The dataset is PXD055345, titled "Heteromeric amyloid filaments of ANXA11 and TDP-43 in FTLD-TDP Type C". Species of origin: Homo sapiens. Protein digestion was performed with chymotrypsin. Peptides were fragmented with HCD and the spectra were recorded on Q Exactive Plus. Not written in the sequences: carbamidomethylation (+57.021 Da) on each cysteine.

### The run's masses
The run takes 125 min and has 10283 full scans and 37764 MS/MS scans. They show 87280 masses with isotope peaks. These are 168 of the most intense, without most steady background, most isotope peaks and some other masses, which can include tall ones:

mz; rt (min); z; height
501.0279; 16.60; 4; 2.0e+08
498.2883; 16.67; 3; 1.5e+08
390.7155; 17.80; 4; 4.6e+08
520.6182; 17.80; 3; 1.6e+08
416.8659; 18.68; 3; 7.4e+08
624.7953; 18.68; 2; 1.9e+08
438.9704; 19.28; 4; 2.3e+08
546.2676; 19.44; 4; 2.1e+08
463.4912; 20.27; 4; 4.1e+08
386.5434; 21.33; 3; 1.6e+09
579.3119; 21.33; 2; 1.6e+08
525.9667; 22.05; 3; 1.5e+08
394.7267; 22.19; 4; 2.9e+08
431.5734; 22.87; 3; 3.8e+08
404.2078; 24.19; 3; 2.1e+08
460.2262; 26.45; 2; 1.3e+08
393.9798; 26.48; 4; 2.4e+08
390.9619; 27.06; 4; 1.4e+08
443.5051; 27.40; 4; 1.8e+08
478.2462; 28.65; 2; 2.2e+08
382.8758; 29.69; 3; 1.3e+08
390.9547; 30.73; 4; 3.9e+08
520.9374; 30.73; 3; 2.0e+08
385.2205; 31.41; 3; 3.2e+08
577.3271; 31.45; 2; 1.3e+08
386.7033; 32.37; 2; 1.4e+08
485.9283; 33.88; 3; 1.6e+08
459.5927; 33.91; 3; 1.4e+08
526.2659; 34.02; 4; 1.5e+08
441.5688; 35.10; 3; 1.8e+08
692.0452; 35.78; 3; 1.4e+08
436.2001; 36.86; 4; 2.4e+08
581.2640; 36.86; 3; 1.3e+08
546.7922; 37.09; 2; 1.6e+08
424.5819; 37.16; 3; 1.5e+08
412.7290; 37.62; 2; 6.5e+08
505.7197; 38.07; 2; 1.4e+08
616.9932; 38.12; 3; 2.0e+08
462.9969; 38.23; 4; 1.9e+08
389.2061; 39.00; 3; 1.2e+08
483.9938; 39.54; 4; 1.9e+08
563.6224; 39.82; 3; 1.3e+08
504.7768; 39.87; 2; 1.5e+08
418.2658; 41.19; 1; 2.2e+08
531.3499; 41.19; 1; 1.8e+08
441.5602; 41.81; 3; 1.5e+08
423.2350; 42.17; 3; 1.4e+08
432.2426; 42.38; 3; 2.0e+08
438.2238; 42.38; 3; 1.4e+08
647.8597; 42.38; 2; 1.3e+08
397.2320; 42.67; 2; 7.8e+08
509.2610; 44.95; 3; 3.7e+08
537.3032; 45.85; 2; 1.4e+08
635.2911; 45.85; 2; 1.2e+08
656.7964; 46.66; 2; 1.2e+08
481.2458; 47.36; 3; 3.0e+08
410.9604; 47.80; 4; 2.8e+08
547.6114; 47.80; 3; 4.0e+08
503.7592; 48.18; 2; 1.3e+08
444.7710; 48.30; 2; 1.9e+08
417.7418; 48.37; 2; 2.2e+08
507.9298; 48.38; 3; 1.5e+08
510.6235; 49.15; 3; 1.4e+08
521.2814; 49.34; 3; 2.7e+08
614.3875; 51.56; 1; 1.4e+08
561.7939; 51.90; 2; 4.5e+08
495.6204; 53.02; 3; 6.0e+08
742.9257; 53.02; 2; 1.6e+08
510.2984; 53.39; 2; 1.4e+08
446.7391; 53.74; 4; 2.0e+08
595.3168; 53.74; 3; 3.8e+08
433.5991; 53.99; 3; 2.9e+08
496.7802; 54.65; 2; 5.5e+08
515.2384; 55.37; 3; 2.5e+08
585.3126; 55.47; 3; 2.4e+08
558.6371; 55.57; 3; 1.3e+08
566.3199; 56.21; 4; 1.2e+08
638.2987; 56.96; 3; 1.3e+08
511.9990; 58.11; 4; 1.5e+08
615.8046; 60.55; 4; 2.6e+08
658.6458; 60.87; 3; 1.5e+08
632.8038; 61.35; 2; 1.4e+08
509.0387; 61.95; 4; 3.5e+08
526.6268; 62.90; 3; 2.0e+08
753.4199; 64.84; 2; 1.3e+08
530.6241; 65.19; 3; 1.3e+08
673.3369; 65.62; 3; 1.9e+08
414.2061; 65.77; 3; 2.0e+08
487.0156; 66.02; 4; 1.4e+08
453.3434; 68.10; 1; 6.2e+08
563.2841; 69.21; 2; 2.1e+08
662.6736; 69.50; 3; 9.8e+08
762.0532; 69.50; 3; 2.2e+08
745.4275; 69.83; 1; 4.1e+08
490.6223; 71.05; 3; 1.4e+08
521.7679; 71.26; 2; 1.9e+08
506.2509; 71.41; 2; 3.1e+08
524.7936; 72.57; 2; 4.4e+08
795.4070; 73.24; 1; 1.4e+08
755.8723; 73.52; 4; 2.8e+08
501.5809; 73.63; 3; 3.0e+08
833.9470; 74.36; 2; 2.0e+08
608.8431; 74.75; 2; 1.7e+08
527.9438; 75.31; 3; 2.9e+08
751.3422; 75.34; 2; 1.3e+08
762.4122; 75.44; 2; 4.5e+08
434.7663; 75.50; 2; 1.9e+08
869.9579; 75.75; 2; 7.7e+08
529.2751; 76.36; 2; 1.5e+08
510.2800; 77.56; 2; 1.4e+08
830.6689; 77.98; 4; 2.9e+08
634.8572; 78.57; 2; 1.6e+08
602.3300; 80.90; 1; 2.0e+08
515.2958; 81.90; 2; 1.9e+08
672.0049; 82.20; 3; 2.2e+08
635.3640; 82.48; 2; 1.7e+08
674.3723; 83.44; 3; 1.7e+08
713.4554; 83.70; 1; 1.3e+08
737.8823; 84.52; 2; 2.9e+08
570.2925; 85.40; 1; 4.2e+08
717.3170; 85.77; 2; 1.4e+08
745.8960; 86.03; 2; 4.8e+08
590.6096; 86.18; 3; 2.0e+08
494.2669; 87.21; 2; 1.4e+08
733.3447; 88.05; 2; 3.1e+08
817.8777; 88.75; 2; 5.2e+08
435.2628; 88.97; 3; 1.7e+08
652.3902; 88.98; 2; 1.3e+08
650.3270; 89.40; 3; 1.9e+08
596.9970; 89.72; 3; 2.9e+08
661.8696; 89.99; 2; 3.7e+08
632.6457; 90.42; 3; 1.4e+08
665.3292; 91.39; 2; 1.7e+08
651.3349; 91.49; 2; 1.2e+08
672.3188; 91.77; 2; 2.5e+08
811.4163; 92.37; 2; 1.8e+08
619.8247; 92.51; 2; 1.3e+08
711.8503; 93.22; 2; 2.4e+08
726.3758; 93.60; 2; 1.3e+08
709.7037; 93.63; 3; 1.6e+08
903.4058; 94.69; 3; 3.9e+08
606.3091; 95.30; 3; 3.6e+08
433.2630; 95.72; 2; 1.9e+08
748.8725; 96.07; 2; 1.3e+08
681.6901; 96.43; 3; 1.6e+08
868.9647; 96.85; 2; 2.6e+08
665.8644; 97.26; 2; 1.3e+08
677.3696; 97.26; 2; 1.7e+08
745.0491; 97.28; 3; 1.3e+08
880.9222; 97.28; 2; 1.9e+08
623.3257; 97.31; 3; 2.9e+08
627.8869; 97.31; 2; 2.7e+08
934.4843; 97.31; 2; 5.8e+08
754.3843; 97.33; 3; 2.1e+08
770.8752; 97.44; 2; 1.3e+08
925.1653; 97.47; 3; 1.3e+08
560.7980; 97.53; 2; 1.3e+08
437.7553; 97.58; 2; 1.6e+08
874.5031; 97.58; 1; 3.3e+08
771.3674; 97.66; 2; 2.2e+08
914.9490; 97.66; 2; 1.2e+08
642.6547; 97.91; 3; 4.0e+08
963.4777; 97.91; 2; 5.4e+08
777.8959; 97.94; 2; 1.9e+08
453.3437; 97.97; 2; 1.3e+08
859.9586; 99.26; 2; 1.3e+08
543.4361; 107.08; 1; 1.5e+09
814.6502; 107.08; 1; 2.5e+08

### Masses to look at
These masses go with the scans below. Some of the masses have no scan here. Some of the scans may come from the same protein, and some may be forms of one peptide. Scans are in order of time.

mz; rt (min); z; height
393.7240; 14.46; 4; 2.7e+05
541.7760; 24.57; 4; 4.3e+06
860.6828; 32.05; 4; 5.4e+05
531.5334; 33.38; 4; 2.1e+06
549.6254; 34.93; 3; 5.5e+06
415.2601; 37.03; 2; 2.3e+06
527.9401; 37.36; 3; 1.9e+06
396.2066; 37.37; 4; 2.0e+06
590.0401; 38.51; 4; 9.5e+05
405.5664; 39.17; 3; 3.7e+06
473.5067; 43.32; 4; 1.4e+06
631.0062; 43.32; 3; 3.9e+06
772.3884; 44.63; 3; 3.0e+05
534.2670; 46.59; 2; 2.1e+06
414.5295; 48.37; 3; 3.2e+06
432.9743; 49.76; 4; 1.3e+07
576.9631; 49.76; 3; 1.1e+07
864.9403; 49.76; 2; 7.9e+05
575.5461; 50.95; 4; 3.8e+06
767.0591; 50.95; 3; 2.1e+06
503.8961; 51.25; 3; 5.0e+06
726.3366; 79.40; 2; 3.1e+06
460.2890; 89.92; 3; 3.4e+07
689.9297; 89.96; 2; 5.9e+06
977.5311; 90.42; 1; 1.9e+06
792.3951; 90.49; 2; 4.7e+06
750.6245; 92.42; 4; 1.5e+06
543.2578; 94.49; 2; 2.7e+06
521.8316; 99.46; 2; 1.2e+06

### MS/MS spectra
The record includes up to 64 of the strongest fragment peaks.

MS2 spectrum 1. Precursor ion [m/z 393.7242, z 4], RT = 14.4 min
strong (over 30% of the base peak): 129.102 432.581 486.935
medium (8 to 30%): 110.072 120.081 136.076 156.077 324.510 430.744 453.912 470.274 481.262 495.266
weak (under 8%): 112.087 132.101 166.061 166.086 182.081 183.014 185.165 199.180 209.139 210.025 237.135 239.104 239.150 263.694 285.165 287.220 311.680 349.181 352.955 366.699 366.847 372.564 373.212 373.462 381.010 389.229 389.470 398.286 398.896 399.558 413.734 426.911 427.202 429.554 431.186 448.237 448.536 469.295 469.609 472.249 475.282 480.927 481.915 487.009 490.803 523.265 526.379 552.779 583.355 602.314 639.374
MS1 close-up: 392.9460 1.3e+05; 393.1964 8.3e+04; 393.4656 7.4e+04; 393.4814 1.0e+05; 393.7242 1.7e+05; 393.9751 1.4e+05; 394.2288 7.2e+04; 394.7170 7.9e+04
Peak annotations: 110.072 immonium H, 112.087 immonium R-NH3, 136.076 immonium Y, 182.081 y_1, 185.165 a_2, 366.699 y_5 2+, 389.470 parent-NH3 4+, 430.744 y_6 2+, 453.912 y_10 3+, 470.274 VRVD internal, 486.935 y_11 3+, 495.266 y_7 2+, 552.779 y_8 2+, 583.355 b_5, 602.314 y_9 2+
Peptide call: LVRVDEKHRRTY - 98%

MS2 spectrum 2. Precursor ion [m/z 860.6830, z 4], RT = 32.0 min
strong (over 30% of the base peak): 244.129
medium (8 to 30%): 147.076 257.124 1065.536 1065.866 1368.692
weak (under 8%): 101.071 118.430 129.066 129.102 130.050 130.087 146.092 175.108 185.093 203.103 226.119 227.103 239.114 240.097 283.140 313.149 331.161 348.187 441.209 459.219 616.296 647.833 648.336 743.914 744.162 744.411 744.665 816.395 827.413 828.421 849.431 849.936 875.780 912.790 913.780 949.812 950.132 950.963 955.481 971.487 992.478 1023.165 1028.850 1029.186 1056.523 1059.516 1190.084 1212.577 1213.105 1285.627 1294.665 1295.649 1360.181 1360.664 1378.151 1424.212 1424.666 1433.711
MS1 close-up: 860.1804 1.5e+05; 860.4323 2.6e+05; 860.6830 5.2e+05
Peak annotations: none
Peptide call: no reliable match

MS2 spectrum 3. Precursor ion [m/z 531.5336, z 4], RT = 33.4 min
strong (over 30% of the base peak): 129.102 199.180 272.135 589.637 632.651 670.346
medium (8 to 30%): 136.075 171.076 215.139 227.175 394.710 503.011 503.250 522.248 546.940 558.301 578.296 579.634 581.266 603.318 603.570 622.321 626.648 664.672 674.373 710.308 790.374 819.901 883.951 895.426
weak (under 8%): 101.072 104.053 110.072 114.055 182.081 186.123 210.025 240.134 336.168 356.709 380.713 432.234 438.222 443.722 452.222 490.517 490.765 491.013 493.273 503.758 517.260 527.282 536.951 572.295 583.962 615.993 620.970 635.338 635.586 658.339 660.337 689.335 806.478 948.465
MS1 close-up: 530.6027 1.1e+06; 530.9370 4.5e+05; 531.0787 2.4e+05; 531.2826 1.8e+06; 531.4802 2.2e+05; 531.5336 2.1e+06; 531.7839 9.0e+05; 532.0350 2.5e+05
Peak annotations: 101.072 immonium Q, 136.075 immonium Y, 182.081 y_1, 186.123 GK internal, 199.180 a_2, 227.175 b_2, 452.222 y_3, 503.011 y_16 4+, 546.940 y_13 3+, 581.266 y_4, 589.637 y_14 3+, 632.651 y_15 3+, 670.346 y_16 3+, 689.335 y_11-H2O 2+, 710.308 y_5, 819.901 y_13 2+, 883.951 y_14 2+, 895.426 y_7, 948.465 y_15 2+
Peptide call: LLEKSRICVQGKEERNY at M+1 - 99%

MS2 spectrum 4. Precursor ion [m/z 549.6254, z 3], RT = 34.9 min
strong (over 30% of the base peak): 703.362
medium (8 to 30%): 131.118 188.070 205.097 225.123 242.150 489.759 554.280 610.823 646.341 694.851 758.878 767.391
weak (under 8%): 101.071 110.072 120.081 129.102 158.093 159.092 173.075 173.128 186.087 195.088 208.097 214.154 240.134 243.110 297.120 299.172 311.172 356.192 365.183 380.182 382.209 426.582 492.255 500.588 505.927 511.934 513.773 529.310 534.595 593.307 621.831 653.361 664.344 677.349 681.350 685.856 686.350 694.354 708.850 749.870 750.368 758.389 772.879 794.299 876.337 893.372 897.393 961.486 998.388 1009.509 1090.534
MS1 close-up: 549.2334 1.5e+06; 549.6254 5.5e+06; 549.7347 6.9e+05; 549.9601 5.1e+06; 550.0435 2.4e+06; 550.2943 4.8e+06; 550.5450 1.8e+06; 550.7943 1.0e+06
Peak annotations: 101.071 immonium Q, 158.093 NA-CO internal, 186.087 NA internal, 214.154 a_2, 225.123 b_2-NH3, 242.150 b_2, 243.110 QN internal, 299.172 NAI internal, 356.192 b_3, 380.182 y_3, 489.759 y_8 2+, 554.280 y_9 2+, 610.823 y_10 2+, 646.341 y_11 2+, 694.354 y_12-H2O 2+, 694.851 y_12-NH3 2+, 703.362 y_12 2+, 758.389 y_13-H2O 2+, 758.878 y_13-NH3 2+, 767.391 y_13 2+, 961.486 y_8-NH3, 1090.534 y_9-NH3
Peptide call: LQNAIESRQARPTY - 99%

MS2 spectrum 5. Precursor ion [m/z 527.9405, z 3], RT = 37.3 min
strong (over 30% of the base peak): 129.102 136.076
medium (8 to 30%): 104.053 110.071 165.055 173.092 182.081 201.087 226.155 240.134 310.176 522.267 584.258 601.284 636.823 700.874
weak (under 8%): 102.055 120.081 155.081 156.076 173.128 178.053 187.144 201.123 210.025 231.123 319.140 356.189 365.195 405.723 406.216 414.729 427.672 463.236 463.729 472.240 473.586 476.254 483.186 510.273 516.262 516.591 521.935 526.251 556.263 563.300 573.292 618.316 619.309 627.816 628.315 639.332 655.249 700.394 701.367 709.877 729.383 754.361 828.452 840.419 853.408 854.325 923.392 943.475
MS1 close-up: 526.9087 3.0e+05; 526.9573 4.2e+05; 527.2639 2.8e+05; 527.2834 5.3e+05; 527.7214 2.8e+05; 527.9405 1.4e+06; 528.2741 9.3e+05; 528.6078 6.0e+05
Peak annotations: 102.055 immonium E, 136.076 immonium Y, 173.128 LS-CO internal, 182.081 y_1, 201.123 LS internal, 310.176 y_2, 356.189 b_6-H2O 2+, 365.195 b_6 2+, 405.723 b_7-H2O 2+, 406.216 b_7-NH3 2+, 414.729 b_7 2+, 463.236 b_8-H2O 2+, 463.729 b_8-NH3 2+, 472.240 b_8 2+, 521.935 parent-H2O 3+, 522.267 parent-NH3 3+, 526.251 y_4, 563.300 b_10-H2O 2+, 573.292 a_5, 584.258 b_5-NH3, 601.284 b_5, 627.816 b_11-H2O 2+, 628.315 b_11-NH3 2+, 636.823 b_11 2+, 639.332 y_5, 700.874 b_12 2+, 729.383 b_6, 754.361 y_6, 828.452 b_7, 943.475 b_8
Peptide call: QGRCVKVDLSEKY - 99%

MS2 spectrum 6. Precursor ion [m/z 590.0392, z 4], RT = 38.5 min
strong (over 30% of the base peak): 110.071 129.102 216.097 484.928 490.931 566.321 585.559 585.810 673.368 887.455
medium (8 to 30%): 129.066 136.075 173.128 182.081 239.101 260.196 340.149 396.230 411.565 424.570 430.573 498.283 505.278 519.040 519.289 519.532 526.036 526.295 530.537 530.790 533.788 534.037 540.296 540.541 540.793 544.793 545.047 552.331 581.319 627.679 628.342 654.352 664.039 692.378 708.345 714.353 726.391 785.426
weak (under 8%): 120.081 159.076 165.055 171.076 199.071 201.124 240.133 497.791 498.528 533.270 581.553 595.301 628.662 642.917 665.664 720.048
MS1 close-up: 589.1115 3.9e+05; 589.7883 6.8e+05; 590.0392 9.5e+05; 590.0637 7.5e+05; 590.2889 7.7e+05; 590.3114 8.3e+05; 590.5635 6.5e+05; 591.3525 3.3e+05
Peak annotations: 110.071 immonium H, 136.075 immonium Y, 199.071 b_2-NH3, 216.097 b_2, 260.196 y_2, 595.301 y_15 3+, 714.353 y_18 3+, 785.426 y_6
Peptide call: TNEEVAKNTHCSSLPHYQKL at M+1 - 40%

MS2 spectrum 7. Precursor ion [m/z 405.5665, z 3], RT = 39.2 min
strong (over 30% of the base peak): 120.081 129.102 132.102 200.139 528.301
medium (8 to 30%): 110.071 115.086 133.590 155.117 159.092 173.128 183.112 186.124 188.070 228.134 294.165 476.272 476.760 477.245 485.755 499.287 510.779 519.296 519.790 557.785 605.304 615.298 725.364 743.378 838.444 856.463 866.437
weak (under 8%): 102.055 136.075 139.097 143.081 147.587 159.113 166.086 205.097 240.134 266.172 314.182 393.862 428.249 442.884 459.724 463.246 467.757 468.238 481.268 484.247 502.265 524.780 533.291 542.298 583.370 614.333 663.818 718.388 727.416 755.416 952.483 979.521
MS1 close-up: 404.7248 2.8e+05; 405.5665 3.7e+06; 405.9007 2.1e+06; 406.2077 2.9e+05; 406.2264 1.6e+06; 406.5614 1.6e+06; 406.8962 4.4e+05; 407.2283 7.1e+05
Peak annotations: 132.102 y_1, 200.139 a_2, 228.134 b_2, 476.272 y_5, 477.245 b_9-NH3 2+, 485.755 b_9 2+, 533.291 b_10-H2O 2+, 542.298 b_10 2+, 856.463 y_8-H2O
Peptide call: QVLRNQGSSLL - 65%

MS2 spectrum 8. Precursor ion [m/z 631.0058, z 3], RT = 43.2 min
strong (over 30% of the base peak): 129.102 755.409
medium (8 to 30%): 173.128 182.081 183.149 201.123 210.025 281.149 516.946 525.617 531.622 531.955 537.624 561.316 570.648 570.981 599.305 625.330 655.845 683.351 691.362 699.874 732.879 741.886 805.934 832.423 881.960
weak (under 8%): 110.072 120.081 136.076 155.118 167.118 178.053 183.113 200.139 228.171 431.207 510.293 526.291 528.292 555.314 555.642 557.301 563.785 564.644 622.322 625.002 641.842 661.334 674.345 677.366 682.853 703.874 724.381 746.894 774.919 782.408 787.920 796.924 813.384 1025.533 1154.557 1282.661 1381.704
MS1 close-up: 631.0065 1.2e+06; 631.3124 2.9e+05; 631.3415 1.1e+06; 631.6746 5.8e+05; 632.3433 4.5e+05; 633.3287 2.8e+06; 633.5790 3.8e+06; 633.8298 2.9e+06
Peak annotations: 136.076 immonium Y, 182.081 y_1, 228.171 b_2, 281.149 y_2, 510.293 y_4, 563.785 b_10 2+, 599.305 b_11 2+, 625.002 parent-H2O 3+, 625.330 parent-NH3 3+, 655.845 b_12 2+, 682.853 b_13-NH3 2+, 691.362 b_13 2+, 703.874 y_13 2+, 746.894 b_14-NH3 2+, 755.409 b_14 2+, 796.924 b_15-H2O 2+, 805.934 b_15 2+, 832.423 y_15 2+, 881.960 y_16 2+, 1381.704 b_13
Peptide call: KVEQANNARDALAKTVY - 99%

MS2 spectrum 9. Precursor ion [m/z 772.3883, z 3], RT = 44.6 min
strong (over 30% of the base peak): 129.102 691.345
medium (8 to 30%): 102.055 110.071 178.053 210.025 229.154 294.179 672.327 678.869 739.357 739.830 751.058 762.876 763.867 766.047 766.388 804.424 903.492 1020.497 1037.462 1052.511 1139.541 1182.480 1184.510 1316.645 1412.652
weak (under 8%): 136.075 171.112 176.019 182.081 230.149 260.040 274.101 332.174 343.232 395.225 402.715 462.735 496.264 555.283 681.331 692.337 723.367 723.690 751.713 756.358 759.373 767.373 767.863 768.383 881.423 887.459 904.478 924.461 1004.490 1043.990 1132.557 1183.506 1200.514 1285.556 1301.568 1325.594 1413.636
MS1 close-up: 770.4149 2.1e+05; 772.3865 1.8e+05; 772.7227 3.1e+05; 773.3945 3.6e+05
Peak annotations: 102.055 immonium E, 274.101 SGE internal, 294.179 y_2, 395.225 y_3, 402.715 b_7 2+, 462.735 y_8 2+, 691.345 b_6, 739.357 y_6, 756.358 y_15 2+, 766.388 parent-H2O 3+, 804.424 b_7, 903.492 b_8, 924.461 y_8, 1020.497 y_20 2+, 1052.511 y_10, 1139.541 y_11, 1412.652 y_14
Peptide call: KM[+15.9949]SQSIIVSGESGAGKTENTKF - 90%

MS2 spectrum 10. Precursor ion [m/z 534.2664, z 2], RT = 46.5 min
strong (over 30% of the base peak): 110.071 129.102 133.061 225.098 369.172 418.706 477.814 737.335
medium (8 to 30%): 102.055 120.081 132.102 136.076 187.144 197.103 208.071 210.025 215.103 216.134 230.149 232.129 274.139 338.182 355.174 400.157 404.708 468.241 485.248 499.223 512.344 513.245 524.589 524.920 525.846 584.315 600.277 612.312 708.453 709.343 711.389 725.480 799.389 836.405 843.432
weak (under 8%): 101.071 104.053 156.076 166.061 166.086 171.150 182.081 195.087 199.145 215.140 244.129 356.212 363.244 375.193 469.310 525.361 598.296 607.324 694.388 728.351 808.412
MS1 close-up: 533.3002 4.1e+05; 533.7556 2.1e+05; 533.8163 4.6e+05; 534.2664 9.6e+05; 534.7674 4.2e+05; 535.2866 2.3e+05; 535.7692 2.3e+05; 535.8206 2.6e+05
Peak annotations: 110.071 immonium H, 120.081 immonium F, 133.061 y_1, 171.150 VV-CO internal, 197.103 a_2, 199.145 VV internal, 215.103 y_2-NH3, 225.098 b_2, 232.129 y_2, 338.182 b_3, 369.172 b_6 2+, 418.706 b_7 2+, 468.241 b_8 2+, 485.248 b_4, 513.245 HLFD internal, 600.277 b_5, 709.343 a_6, 737.335 b_6, 808.412 a_7, 836.405 b_7, 843.432 y_7
Peptide call: SHLFDHVVN - 99%

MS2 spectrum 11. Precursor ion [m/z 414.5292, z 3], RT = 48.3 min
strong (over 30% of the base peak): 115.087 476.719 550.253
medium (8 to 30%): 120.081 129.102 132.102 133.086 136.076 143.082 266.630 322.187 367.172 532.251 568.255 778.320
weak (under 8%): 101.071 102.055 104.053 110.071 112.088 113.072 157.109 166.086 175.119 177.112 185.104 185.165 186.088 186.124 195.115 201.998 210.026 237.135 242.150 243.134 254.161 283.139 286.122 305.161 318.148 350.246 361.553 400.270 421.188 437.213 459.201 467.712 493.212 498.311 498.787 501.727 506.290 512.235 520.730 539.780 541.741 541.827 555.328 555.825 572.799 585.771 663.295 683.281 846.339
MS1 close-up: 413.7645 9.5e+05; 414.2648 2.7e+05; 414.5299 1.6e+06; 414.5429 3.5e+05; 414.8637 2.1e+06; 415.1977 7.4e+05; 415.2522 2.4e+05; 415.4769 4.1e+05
Peak annotations: 104.053 immonium M, 112.088 immonium R-NH3, 115.087 a_2, 120.081 immonium F, 136.076 immonium Y, 143.082 b_2, 166.086 y_1, 254.161 PR internal, 305.161 y_2-NH3, 322.187 y_2, 367.172 y_8 3+, 437.213 y_3, 493.212 y_7-NH3 2+, 501.727 y_7 2+, 532.251 PRYD internal, 541.741 y_8-NH3 2+, 550.253 y_8 2+, 568.255 y_4, 585.771 y_9 2+, 663.295 PRYDM internal, 683.281 y_5, 778.320 PRYDMD internal, 846.339 y_6
Peptide call: AAPRYDMDRF - 99%

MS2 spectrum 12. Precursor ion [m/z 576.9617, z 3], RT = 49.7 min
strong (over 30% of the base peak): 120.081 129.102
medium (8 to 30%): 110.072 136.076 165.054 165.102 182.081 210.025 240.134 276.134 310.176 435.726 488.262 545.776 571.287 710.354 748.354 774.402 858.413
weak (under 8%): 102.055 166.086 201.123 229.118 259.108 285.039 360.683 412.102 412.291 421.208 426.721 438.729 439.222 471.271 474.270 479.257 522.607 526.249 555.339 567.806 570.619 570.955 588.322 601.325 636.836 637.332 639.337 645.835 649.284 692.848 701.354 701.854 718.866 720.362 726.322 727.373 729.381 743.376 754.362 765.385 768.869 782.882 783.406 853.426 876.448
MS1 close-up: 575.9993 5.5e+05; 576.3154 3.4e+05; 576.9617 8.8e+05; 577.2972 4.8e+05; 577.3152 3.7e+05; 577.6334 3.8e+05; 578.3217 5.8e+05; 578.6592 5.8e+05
Compared with scan 5, this peptide measures about 147.06 Da heavier. Shared peaks include scan 5's y_1, y_2, y_4, y_5 and y_6. Shifted by that mass, divided by the ion's charge: scan 5's b_5 to 748.354 (b_6 here), b_6 to 876.448 (b_7 here), b_6 2+ to 438.729 (b_7 2+ here), b_7 2+ to 488.262 (b_8 2+ here), b_8 2+ to 545.776 (b_9 2+ here).
Peak annotations: 102.055 immonium E, 120.081 immonium F, 136.076 immonium Y, 182.081 y_1, 201.123 LS internal, 229.118 DL internal, 259.108 b_2-NH3, 276.134 b_2, 310.176 y_2, 421.208 y_3-H2O, 438.729 b_7 2+, 439.222 y_3, 479.257 b_8-H2O 2+, 488.262 b_8 2+, 526.249 y_4, 545.776 b_9 2+, 570.955 parent-H2O 3+, 571.287 parent-NH3 3+, 639.337 y_5, 645.835 b_11 2+, 649.284 b_5, 701.354 b_12-H2O 2+, 701.854 b_12-H2O 2+ iso1, 710.354 b_12 2+, 718.866 y_12-NH3 2+, 720.362 a_6, 727.373 y_12 2+, 748.354 b_6, 754.362 y_6, 774.402 b_13 2+, 853.426 y_7, 876.448 b_7
Peptide call: FQGRCVKVDLSEKY - 99%

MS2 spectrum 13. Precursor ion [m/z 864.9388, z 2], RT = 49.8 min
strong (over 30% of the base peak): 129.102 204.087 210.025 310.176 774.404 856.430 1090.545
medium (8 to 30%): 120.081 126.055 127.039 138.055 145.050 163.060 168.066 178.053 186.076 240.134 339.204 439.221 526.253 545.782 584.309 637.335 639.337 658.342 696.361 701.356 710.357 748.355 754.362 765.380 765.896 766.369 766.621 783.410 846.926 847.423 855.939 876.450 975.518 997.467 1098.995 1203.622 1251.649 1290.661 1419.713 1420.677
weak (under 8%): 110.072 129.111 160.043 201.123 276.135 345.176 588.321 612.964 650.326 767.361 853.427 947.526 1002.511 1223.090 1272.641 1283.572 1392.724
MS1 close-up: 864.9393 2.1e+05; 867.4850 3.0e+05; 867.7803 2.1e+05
Same neutral mass as scan 12, in a different charge state and at about the same time. The peaks in common include scan 12's b_12 2+, b_13 2+, y_2, y_3, y_4, y_5, y_6 and y_7.
Peak annotations: 120.081 immonium F, 201.123 LS internal, 276.135 b_2, 310.176 y_2, 345.176 SEK internal, 439.221 y_3, 526.253 y_4, 545.782 b_9 2+, 639.337 y_5, 701.356 b_12-H2O 2+, 710.357 b_12 2+, 748.355 b_6, 754.362 y_6, 765.896 b_13-NH3 2+, 774.404 b_13 2+, 853.427 y_7, 855.939 parent-H2O 2+, 856.430 parent-NH3 2+, 876.450 b_7, 947.526 a_8, 975.518 b_8, 1090.545 b_9, 1203.622 b_10, 1272.641 b_11-H2O, 1290.661 b_11, 1419.713 b_12
Peptide call: FQGRCVKVDLSEKY - 99%

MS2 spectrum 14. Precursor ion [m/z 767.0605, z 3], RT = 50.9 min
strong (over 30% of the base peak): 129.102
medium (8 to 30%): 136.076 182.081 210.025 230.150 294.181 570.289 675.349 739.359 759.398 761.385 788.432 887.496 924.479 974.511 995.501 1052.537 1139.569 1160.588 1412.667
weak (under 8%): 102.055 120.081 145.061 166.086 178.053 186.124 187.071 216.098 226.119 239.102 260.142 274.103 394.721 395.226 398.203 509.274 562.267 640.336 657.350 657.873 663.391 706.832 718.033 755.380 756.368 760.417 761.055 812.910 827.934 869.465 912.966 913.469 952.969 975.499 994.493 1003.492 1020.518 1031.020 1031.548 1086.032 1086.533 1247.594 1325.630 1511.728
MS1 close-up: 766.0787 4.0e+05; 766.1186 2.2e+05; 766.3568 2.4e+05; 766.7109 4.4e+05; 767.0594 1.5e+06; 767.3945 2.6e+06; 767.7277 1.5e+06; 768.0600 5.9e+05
Against scan 9, this peptide measures about 15.98 Da lighter. The peaks in common include scan 9's y_2, y_3, y_6, y_8, y_14, y_15 2+ and y_20 2+. Moved by the same mass, divided by the ion's charge: that scan's b_6 to 675.349, b_7 to 788.432, b_7 2+ to 394.721, b_8 to 887.496.
Peak annotations: 102.055 immonium E, 120.081 immonium F, 145.061 SG internal, 166.086 y_1, 186.124 GK internal, 187.071 GE internal, 216.098 SQ internal, 230.150 KT internal, 260.142 b_2, 274.103 SGE internal, 294.181 y_2, 394.721 b_7 2+, 395.226 y_3, 509.274 y_4, 562.267 b_5, 570.289 y_11 2+, 675.349 b_6, 706.832 y_14 2+, 739.359 y_6, 756.368 y_15 2+, 761.055 parent-H2O 3+, 761.385 parent-NH3 3+, 788.432 b_7, 812.910 y_16 2+, 869.465 y_17 2+, 887.496 b_8, 912.966 y_18 2+, 913.469 y_18 2+ iso1, 924.479 y_8, 952.969 b_19 2+, 994.493 b_20-H2O 2+, 995.501 y_9, 1003.492 b_20 2+, 1020.518 y_20 2+, 1031.548 b_10, 1052.537 y_10, 1086.032 y_21 2+, 1086.533 y_21 2+ iso1, 1139.569 y_11, 1160.588 b_11, 1325.630 y_13, 1412.667 y_14, 1511.728 y_15
Peptide call: KMSQSIIVSGESGAGKTENTKF - 99%

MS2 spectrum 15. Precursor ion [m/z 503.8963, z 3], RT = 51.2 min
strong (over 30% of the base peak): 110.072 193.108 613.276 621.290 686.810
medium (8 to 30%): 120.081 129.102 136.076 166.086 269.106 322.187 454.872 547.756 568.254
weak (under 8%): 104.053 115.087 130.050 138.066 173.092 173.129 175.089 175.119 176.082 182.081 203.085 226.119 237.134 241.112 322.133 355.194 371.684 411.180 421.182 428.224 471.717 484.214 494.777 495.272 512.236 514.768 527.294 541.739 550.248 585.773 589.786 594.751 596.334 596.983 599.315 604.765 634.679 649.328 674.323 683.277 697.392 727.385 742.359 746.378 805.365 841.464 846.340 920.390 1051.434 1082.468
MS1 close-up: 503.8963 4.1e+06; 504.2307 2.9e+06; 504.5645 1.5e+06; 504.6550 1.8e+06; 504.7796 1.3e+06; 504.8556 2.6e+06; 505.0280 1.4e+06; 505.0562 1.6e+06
Against scan 11, this peptide measures about 268.10 Da heavier. The peaks in common include that scan's y_1, y_2, y_4, y_5, y_6, y_8 2+ and y_9 2+. Shifted by that mass: that scan's b_2 to 411.180 (b_4 here).
Peak annotations: 104.053 immonium M, 110.072 immonium H, 120.081 immonium F, 136.076 immonium Y, 166.086 y_1, 175.089 MA-CO internal, 203.085 MA internal, 241.112 a_2, 269.106 b_2, 322.133 b_3-H2O, 322.187 y_2, 411.180 b_4, 471.717 b_8 2+, 541.739 y_8-NH3 2+, 550.248 y_8 2+, 568.254 y_4, 585.773 y_9 2+, 594.751 b_10 2+, 621.290 y_10 2+, 683.277 y_5, 686.810 y_11 2+, 846.340 y_6, 1082.468 y_8-NH3
Peptide call: HMAAPRYDMDRF - 99%

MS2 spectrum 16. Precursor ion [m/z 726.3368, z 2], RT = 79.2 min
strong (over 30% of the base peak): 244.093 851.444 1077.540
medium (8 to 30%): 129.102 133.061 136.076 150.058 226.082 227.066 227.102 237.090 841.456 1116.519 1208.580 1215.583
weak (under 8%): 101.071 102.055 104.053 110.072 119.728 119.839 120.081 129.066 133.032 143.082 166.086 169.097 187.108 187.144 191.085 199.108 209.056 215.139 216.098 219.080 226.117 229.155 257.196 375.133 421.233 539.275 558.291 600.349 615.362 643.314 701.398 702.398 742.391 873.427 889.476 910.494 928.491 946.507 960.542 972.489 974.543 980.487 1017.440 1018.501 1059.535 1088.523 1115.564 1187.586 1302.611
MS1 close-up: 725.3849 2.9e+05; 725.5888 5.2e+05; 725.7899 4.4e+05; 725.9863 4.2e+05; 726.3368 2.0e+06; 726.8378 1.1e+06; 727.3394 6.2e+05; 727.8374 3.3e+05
Peak annotations: 101.071 immonium Q, 102.055 immonium E, 104.053 immonium M, 136.076 immonium Y, 150.058 y_1, 169.097 VS-H2O internal, 187.108 VS internal, 199.108 PE-CO internal, 216.098 a_2, 219.080 y_2-H2O, 226.082 b_2-H2O, 227.066 b_2-NH3, 227.102 PE internal, 237.090 y_2, 244.093 b_2, 375.133 b_3, 539.275 y_9 2+, 615.362 PRYVV internal, 702.398 PRYVVS internal, 742.391 PEPRYV internal, 851.444 y_7, 980.487 y_8, 1017.440 b_8, 1059.535 y_9-H2O, 1077.540 y_9, 1088.523 a_9, 1116.519 b_9, 1187.586 a_10, 1208.580 y_10, 1215.583 b_10, 1302.611 b_11
Peptide call: DQMPEPRYVVSM - 99%

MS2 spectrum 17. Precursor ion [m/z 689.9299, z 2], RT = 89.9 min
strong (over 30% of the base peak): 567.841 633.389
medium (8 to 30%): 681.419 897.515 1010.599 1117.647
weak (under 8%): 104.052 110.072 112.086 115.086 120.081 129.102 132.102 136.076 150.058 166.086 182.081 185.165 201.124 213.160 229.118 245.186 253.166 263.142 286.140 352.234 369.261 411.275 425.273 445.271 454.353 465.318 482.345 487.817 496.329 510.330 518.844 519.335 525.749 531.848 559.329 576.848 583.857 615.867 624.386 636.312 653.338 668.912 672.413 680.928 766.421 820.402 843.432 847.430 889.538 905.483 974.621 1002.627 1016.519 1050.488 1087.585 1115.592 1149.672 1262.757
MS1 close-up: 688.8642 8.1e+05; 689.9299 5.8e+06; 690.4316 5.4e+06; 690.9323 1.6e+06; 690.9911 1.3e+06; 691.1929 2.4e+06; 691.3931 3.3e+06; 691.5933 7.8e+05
Peak annotations: 112.086 immonium R-NH3, 132.102 y_1, 185.165 a_2, 201.124 ID-CO internal, 213.160 b_2, 229.118 ID internal, 245.186 y_2, 286.140 GID internal, 352.234 b_3-NH3, 369.261 b_3, 425.273 b_7 2+, 445.271 b_8-NH3 2+, 454.353 a_4, 465.318 b_4-NH3, 482.345 b_4, 510.330 b_9 2+, 559.329 b_10-NH3 2+, 567.841 b_10 2+, 583.857 y_10 2+, 615.867 b_11-NH3 2+, 624.386 b_11 2+, 653.338 PNRGID internal, 680.928 parent-H2O 2+, 681.419 parent-NH3 2+, 889.538 b_8-NH3, 897.515 y_8, 1002.627 b_9-NH3, 1010.599 y_9, 1117.647 b_10-NH3, 1149.672 y_10-NH3, 1262.757 y_11-NH3
Peptide call: VLRIPNRGIDLL - 99%

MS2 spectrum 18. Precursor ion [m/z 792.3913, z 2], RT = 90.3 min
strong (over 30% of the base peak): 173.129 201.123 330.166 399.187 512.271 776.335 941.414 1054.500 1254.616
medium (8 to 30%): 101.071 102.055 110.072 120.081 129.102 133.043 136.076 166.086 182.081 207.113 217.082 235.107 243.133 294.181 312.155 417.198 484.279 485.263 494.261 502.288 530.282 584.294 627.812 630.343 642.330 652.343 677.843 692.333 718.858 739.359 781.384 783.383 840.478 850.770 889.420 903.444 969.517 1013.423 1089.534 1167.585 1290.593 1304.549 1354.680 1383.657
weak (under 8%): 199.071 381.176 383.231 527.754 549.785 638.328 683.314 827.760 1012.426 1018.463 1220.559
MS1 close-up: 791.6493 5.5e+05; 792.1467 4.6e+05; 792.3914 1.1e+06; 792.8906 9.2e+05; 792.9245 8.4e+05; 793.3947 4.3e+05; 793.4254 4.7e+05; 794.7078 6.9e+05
Peak annotations: 102.055 immonium E, 120.081 immonium F, 133.043 immonium C(cam), 166.086 y_1, 173.129 a_2, 199.071 ES-H2O internal, 201.123 b_2, 217.082 ES internal, 243.133 LE internal, 294.181 y_2, 312.155 b_3-H2O, 330.166 b_3, 399.187 b_4-H2O, 417.198 b_4, 502.288 a_5, 512.271 b_5-H2O, 527.754 y_8 2+, 530.282 b_5, 584.294 y_9 2+, 627.812 y_10 2+, 652.343 y_5, 692.333 y_11 2+, 781.384 y_6, 783.383 parent-H2O 2+, 941.414 y_7, 1054.500 y_8, 1167.585 y_9, 1254.616 y_10, 1290.593 b_11, 1383.657 y_11
Peptide call: SLESLICESRDKF - 99%

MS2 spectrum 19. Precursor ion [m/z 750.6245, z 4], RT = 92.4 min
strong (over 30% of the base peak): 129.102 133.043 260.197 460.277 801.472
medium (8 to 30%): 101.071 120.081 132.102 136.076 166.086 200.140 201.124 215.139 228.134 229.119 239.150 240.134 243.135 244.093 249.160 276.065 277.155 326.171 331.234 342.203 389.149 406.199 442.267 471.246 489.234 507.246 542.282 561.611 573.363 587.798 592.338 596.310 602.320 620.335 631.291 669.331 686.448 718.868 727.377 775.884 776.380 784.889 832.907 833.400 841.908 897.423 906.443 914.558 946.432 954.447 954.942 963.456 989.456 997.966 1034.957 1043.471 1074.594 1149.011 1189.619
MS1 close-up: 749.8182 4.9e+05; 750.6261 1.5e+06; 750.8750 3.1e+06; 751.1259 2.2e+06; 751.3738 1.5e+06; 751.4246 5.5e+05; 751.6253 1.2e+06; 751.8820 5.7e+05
Peak annotations: 101.071 a_1, 120.081 b_2-H2O 2+, 132.102 y_1, 133.043 immonium C(cam), 136.076 immonium Y, 200.140 AK internal, 201.124 EV-CO internal, 215.139 IE-CO internal, 228.134 GLG internal, 229.119 EV internal, 239.150 b_2-H2O, 240.134 b_2-NH3, 243.135 IE internal, 244.093 NE internal, 260.197 y_2, 276.065 DC internal, 331.234 y_3, 342.203 IDL internal, 389.149 DCI internal, 442.267 y_4-H2O, 460.277 y_4, 471.246 DLIE internal, 561.611 b_15 3+, 573.363 y_5, 587.798 b_11-NH3 2+, 596.310 b_11 2+, 669.331 b_12-NH3 2+, 686.448 y_6, 718.868 b_13-NH3 2+, 727.377 b_13 2+, 775.884 b_14-H2O 2+, 776.380 b_14-NH3 2+, 784.889 b_14 2+, 801.472 y_7, 832.907 b_15-H2O 2+, 833.400 b_15-NH3 2+, 841.908 b_15 2+, 897.423 b_16-NH3 2+, 914.558 y_8, 954.447 b_17-H2O 2+, 954.942 b_17-NH3 2+, 963.456 b_17 2+, 1034.957 b_18-NH3 2+, 1043.471 b_18 2+, 1074.594 y_9, 1149.011 b_20-NH3 2+, 1189.619 y_10
Peptide call: QKEGLGVNEVHYVDNQDCIDLIEAKL - 99%

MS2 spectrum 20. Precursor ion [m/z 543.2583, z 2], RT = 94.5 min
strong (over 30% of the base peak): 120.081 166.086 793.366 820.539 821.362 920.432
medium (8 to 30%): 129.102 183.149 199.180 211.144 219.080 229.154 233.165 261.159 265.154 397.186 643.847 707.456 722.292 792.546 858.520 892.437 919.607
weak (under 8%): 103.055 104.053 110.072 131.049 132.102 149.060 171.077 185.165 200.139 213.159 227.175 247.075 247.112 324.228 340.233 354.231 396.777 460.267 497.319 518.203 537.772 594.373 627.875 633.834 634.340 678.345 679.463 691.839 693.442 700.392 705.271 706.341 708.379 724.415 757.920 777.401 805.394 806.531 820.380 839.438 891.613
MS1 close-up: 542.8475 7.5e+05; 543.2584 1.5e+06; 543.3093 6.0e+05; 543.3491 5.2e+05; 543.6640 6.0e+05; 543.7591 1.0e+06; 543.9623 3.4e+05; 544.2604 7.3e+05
Peak annotations: 104.053 immonium M, 120.081 immonium F, 166.086 y_1, 219.080 a_2, 247.075 b_2, 265.154 y_2, 460.267 RFGV internal, 518.203 b_4, 705.271 b_6-NH3, 722.292 b_6, 724.415 y_6, 793.366 a_7, 821.362 b_7, 839.438 y_7, 892.437 a_8, 920.432 b_8
Peptide call: DMDRFGVVF - 99%

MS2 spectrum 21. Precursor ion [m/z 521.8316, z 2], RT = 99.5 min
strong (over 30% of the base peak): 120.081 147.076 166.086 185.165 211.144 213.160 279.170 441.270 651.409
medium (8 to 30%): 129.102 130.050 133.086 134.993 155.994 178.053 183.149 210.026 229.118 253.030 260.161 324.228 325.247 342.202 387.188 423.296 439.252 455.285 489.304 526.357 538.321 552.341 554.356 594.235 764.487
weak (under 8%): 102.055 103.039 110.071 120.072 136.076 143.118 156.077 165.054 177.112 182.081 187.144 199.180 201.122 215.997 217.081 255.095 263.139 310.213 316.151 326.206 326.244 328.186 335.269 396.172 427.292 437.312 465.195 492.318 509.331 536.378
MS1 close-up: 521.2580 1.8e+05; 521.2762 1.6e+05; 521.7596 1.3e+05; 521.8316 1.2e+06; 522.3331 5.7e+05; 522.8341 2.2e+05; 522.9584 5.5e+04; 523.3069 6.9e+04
Peak annotations: 120.081 immonium F, 166.086 y_1, 201.122 a_2, 229.118 b_2, 279.170 y_2, 310.213 LVP internal, 324.228 PIL internal, 326.244 ILV internal, 342.202 b_3, 423.296 ILVP internal, 427.292 a_4, 441.270 DILV internal, 455.285 b_4, 489.304 y_4, 526.357 a_5, 554.356 b_5, 651.409 b_6, 764.487 b_7
Peptide call: LDILVPILF - 60%; else VILDIPLLF - 30%
More than one peptide fits the precursor and some of the fragments.

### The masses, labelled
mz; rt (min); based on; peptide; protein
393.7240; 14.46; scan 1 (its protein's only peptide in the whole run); LVRVDEKHRRTY; HMGCS1 (rests on one peptide)
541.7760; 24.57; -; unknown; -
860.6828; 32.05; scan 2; unknown; -
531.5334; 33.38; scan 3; LLEKSRICVQGKEERNY at M+1; MYO6
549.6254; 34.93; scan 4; LQNAIESRQARPTY; MYO6
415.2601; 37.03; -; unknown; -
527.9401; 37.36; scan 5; QGRCVKVDLSEKY; MATR3
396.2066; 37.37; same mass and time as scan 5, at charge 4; QGRCVKVDLSEKY; MATR3
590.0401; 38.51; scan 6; TNEEVAKNTHCSSLPHYQKL at M+1 (only a guess); MATR3, if the peptide is right
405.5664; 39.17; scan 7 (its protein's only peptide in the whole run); QVLRNQGSSLL (uncertain); FFAR2, if the peptide is right (rests on one peptide)
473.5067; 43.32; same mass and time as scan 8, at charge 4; KVEQANNARDALAKTVY; MYO6
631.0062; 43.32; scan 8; KVEQANNARDALAKTVY; MYO6
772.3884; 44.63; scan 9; KM[+15.9949]SQSIIVSGESGAGKTENTKF; MYO6
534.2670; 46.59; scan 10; SHLFDHVVN; MYO6
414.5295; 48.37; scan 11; AAPRYDMDRF; NDUFS7
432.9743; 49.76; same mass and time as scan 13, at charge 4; FQGRCVKVDLSEKY; MATR3
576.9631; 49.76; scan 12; FQGRCVKVDLSEKY; MATR3
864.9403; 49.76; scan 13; FQGRCVKVDLSEKY; MATR3
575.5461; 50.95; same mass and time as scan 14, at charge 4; KMSQSIIVSGESGAGKTENTKF; MYO6
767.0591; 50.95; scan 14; KMSQSIIVSGESGAGKTENTKF; MYO6
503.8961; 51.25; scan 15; HMAAPRYDMDRF; NDUFS7
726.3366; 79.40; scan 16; DQMPEPRYVVSM; NDUFS7
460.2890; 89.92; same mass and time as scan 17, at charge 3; VLRIPNRGIDLL; MATR3
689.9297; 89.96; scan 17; VLRIPNRGIDLL; MATR3
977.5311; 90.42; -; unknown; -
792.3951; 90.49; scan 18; SLESLICESRDKF; MYO6
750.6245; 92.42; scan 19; QKEGLGVNEVHYVDNQDCIDLIEAKL; MYO6
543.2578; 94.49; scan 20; DMDRFGVVF; NDUFS7
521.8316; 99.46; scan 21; LDILVPILF (uncertain); -

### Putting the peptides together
- Scans 3, 4, 8, 9, 10, 14, 18 and 19: 7 peptides of Unconventional myosin-VI (MYO6, Q9UM54). These scans cover residues 142-163, 229-245, 412-437, 497-522, 604-616 and 1271-1284 of its 1294 residues.
- Scans 5, 12, 13 and 17: 3 peptides of Matrin-3 (MATR3, P43243). These scans cover residues 559-572 and 576-587 of its 847 residues. Scan 6 may belong here too.
- Scans 11, 15, 16 and 20: 4 peptides of NADH dehydrogenase [ubiquinone] iron-sulfur protein 7, mitochondrial (NDUFS7, O75251). These scans cover residues 95-110 and 139-150 of its 213 residues.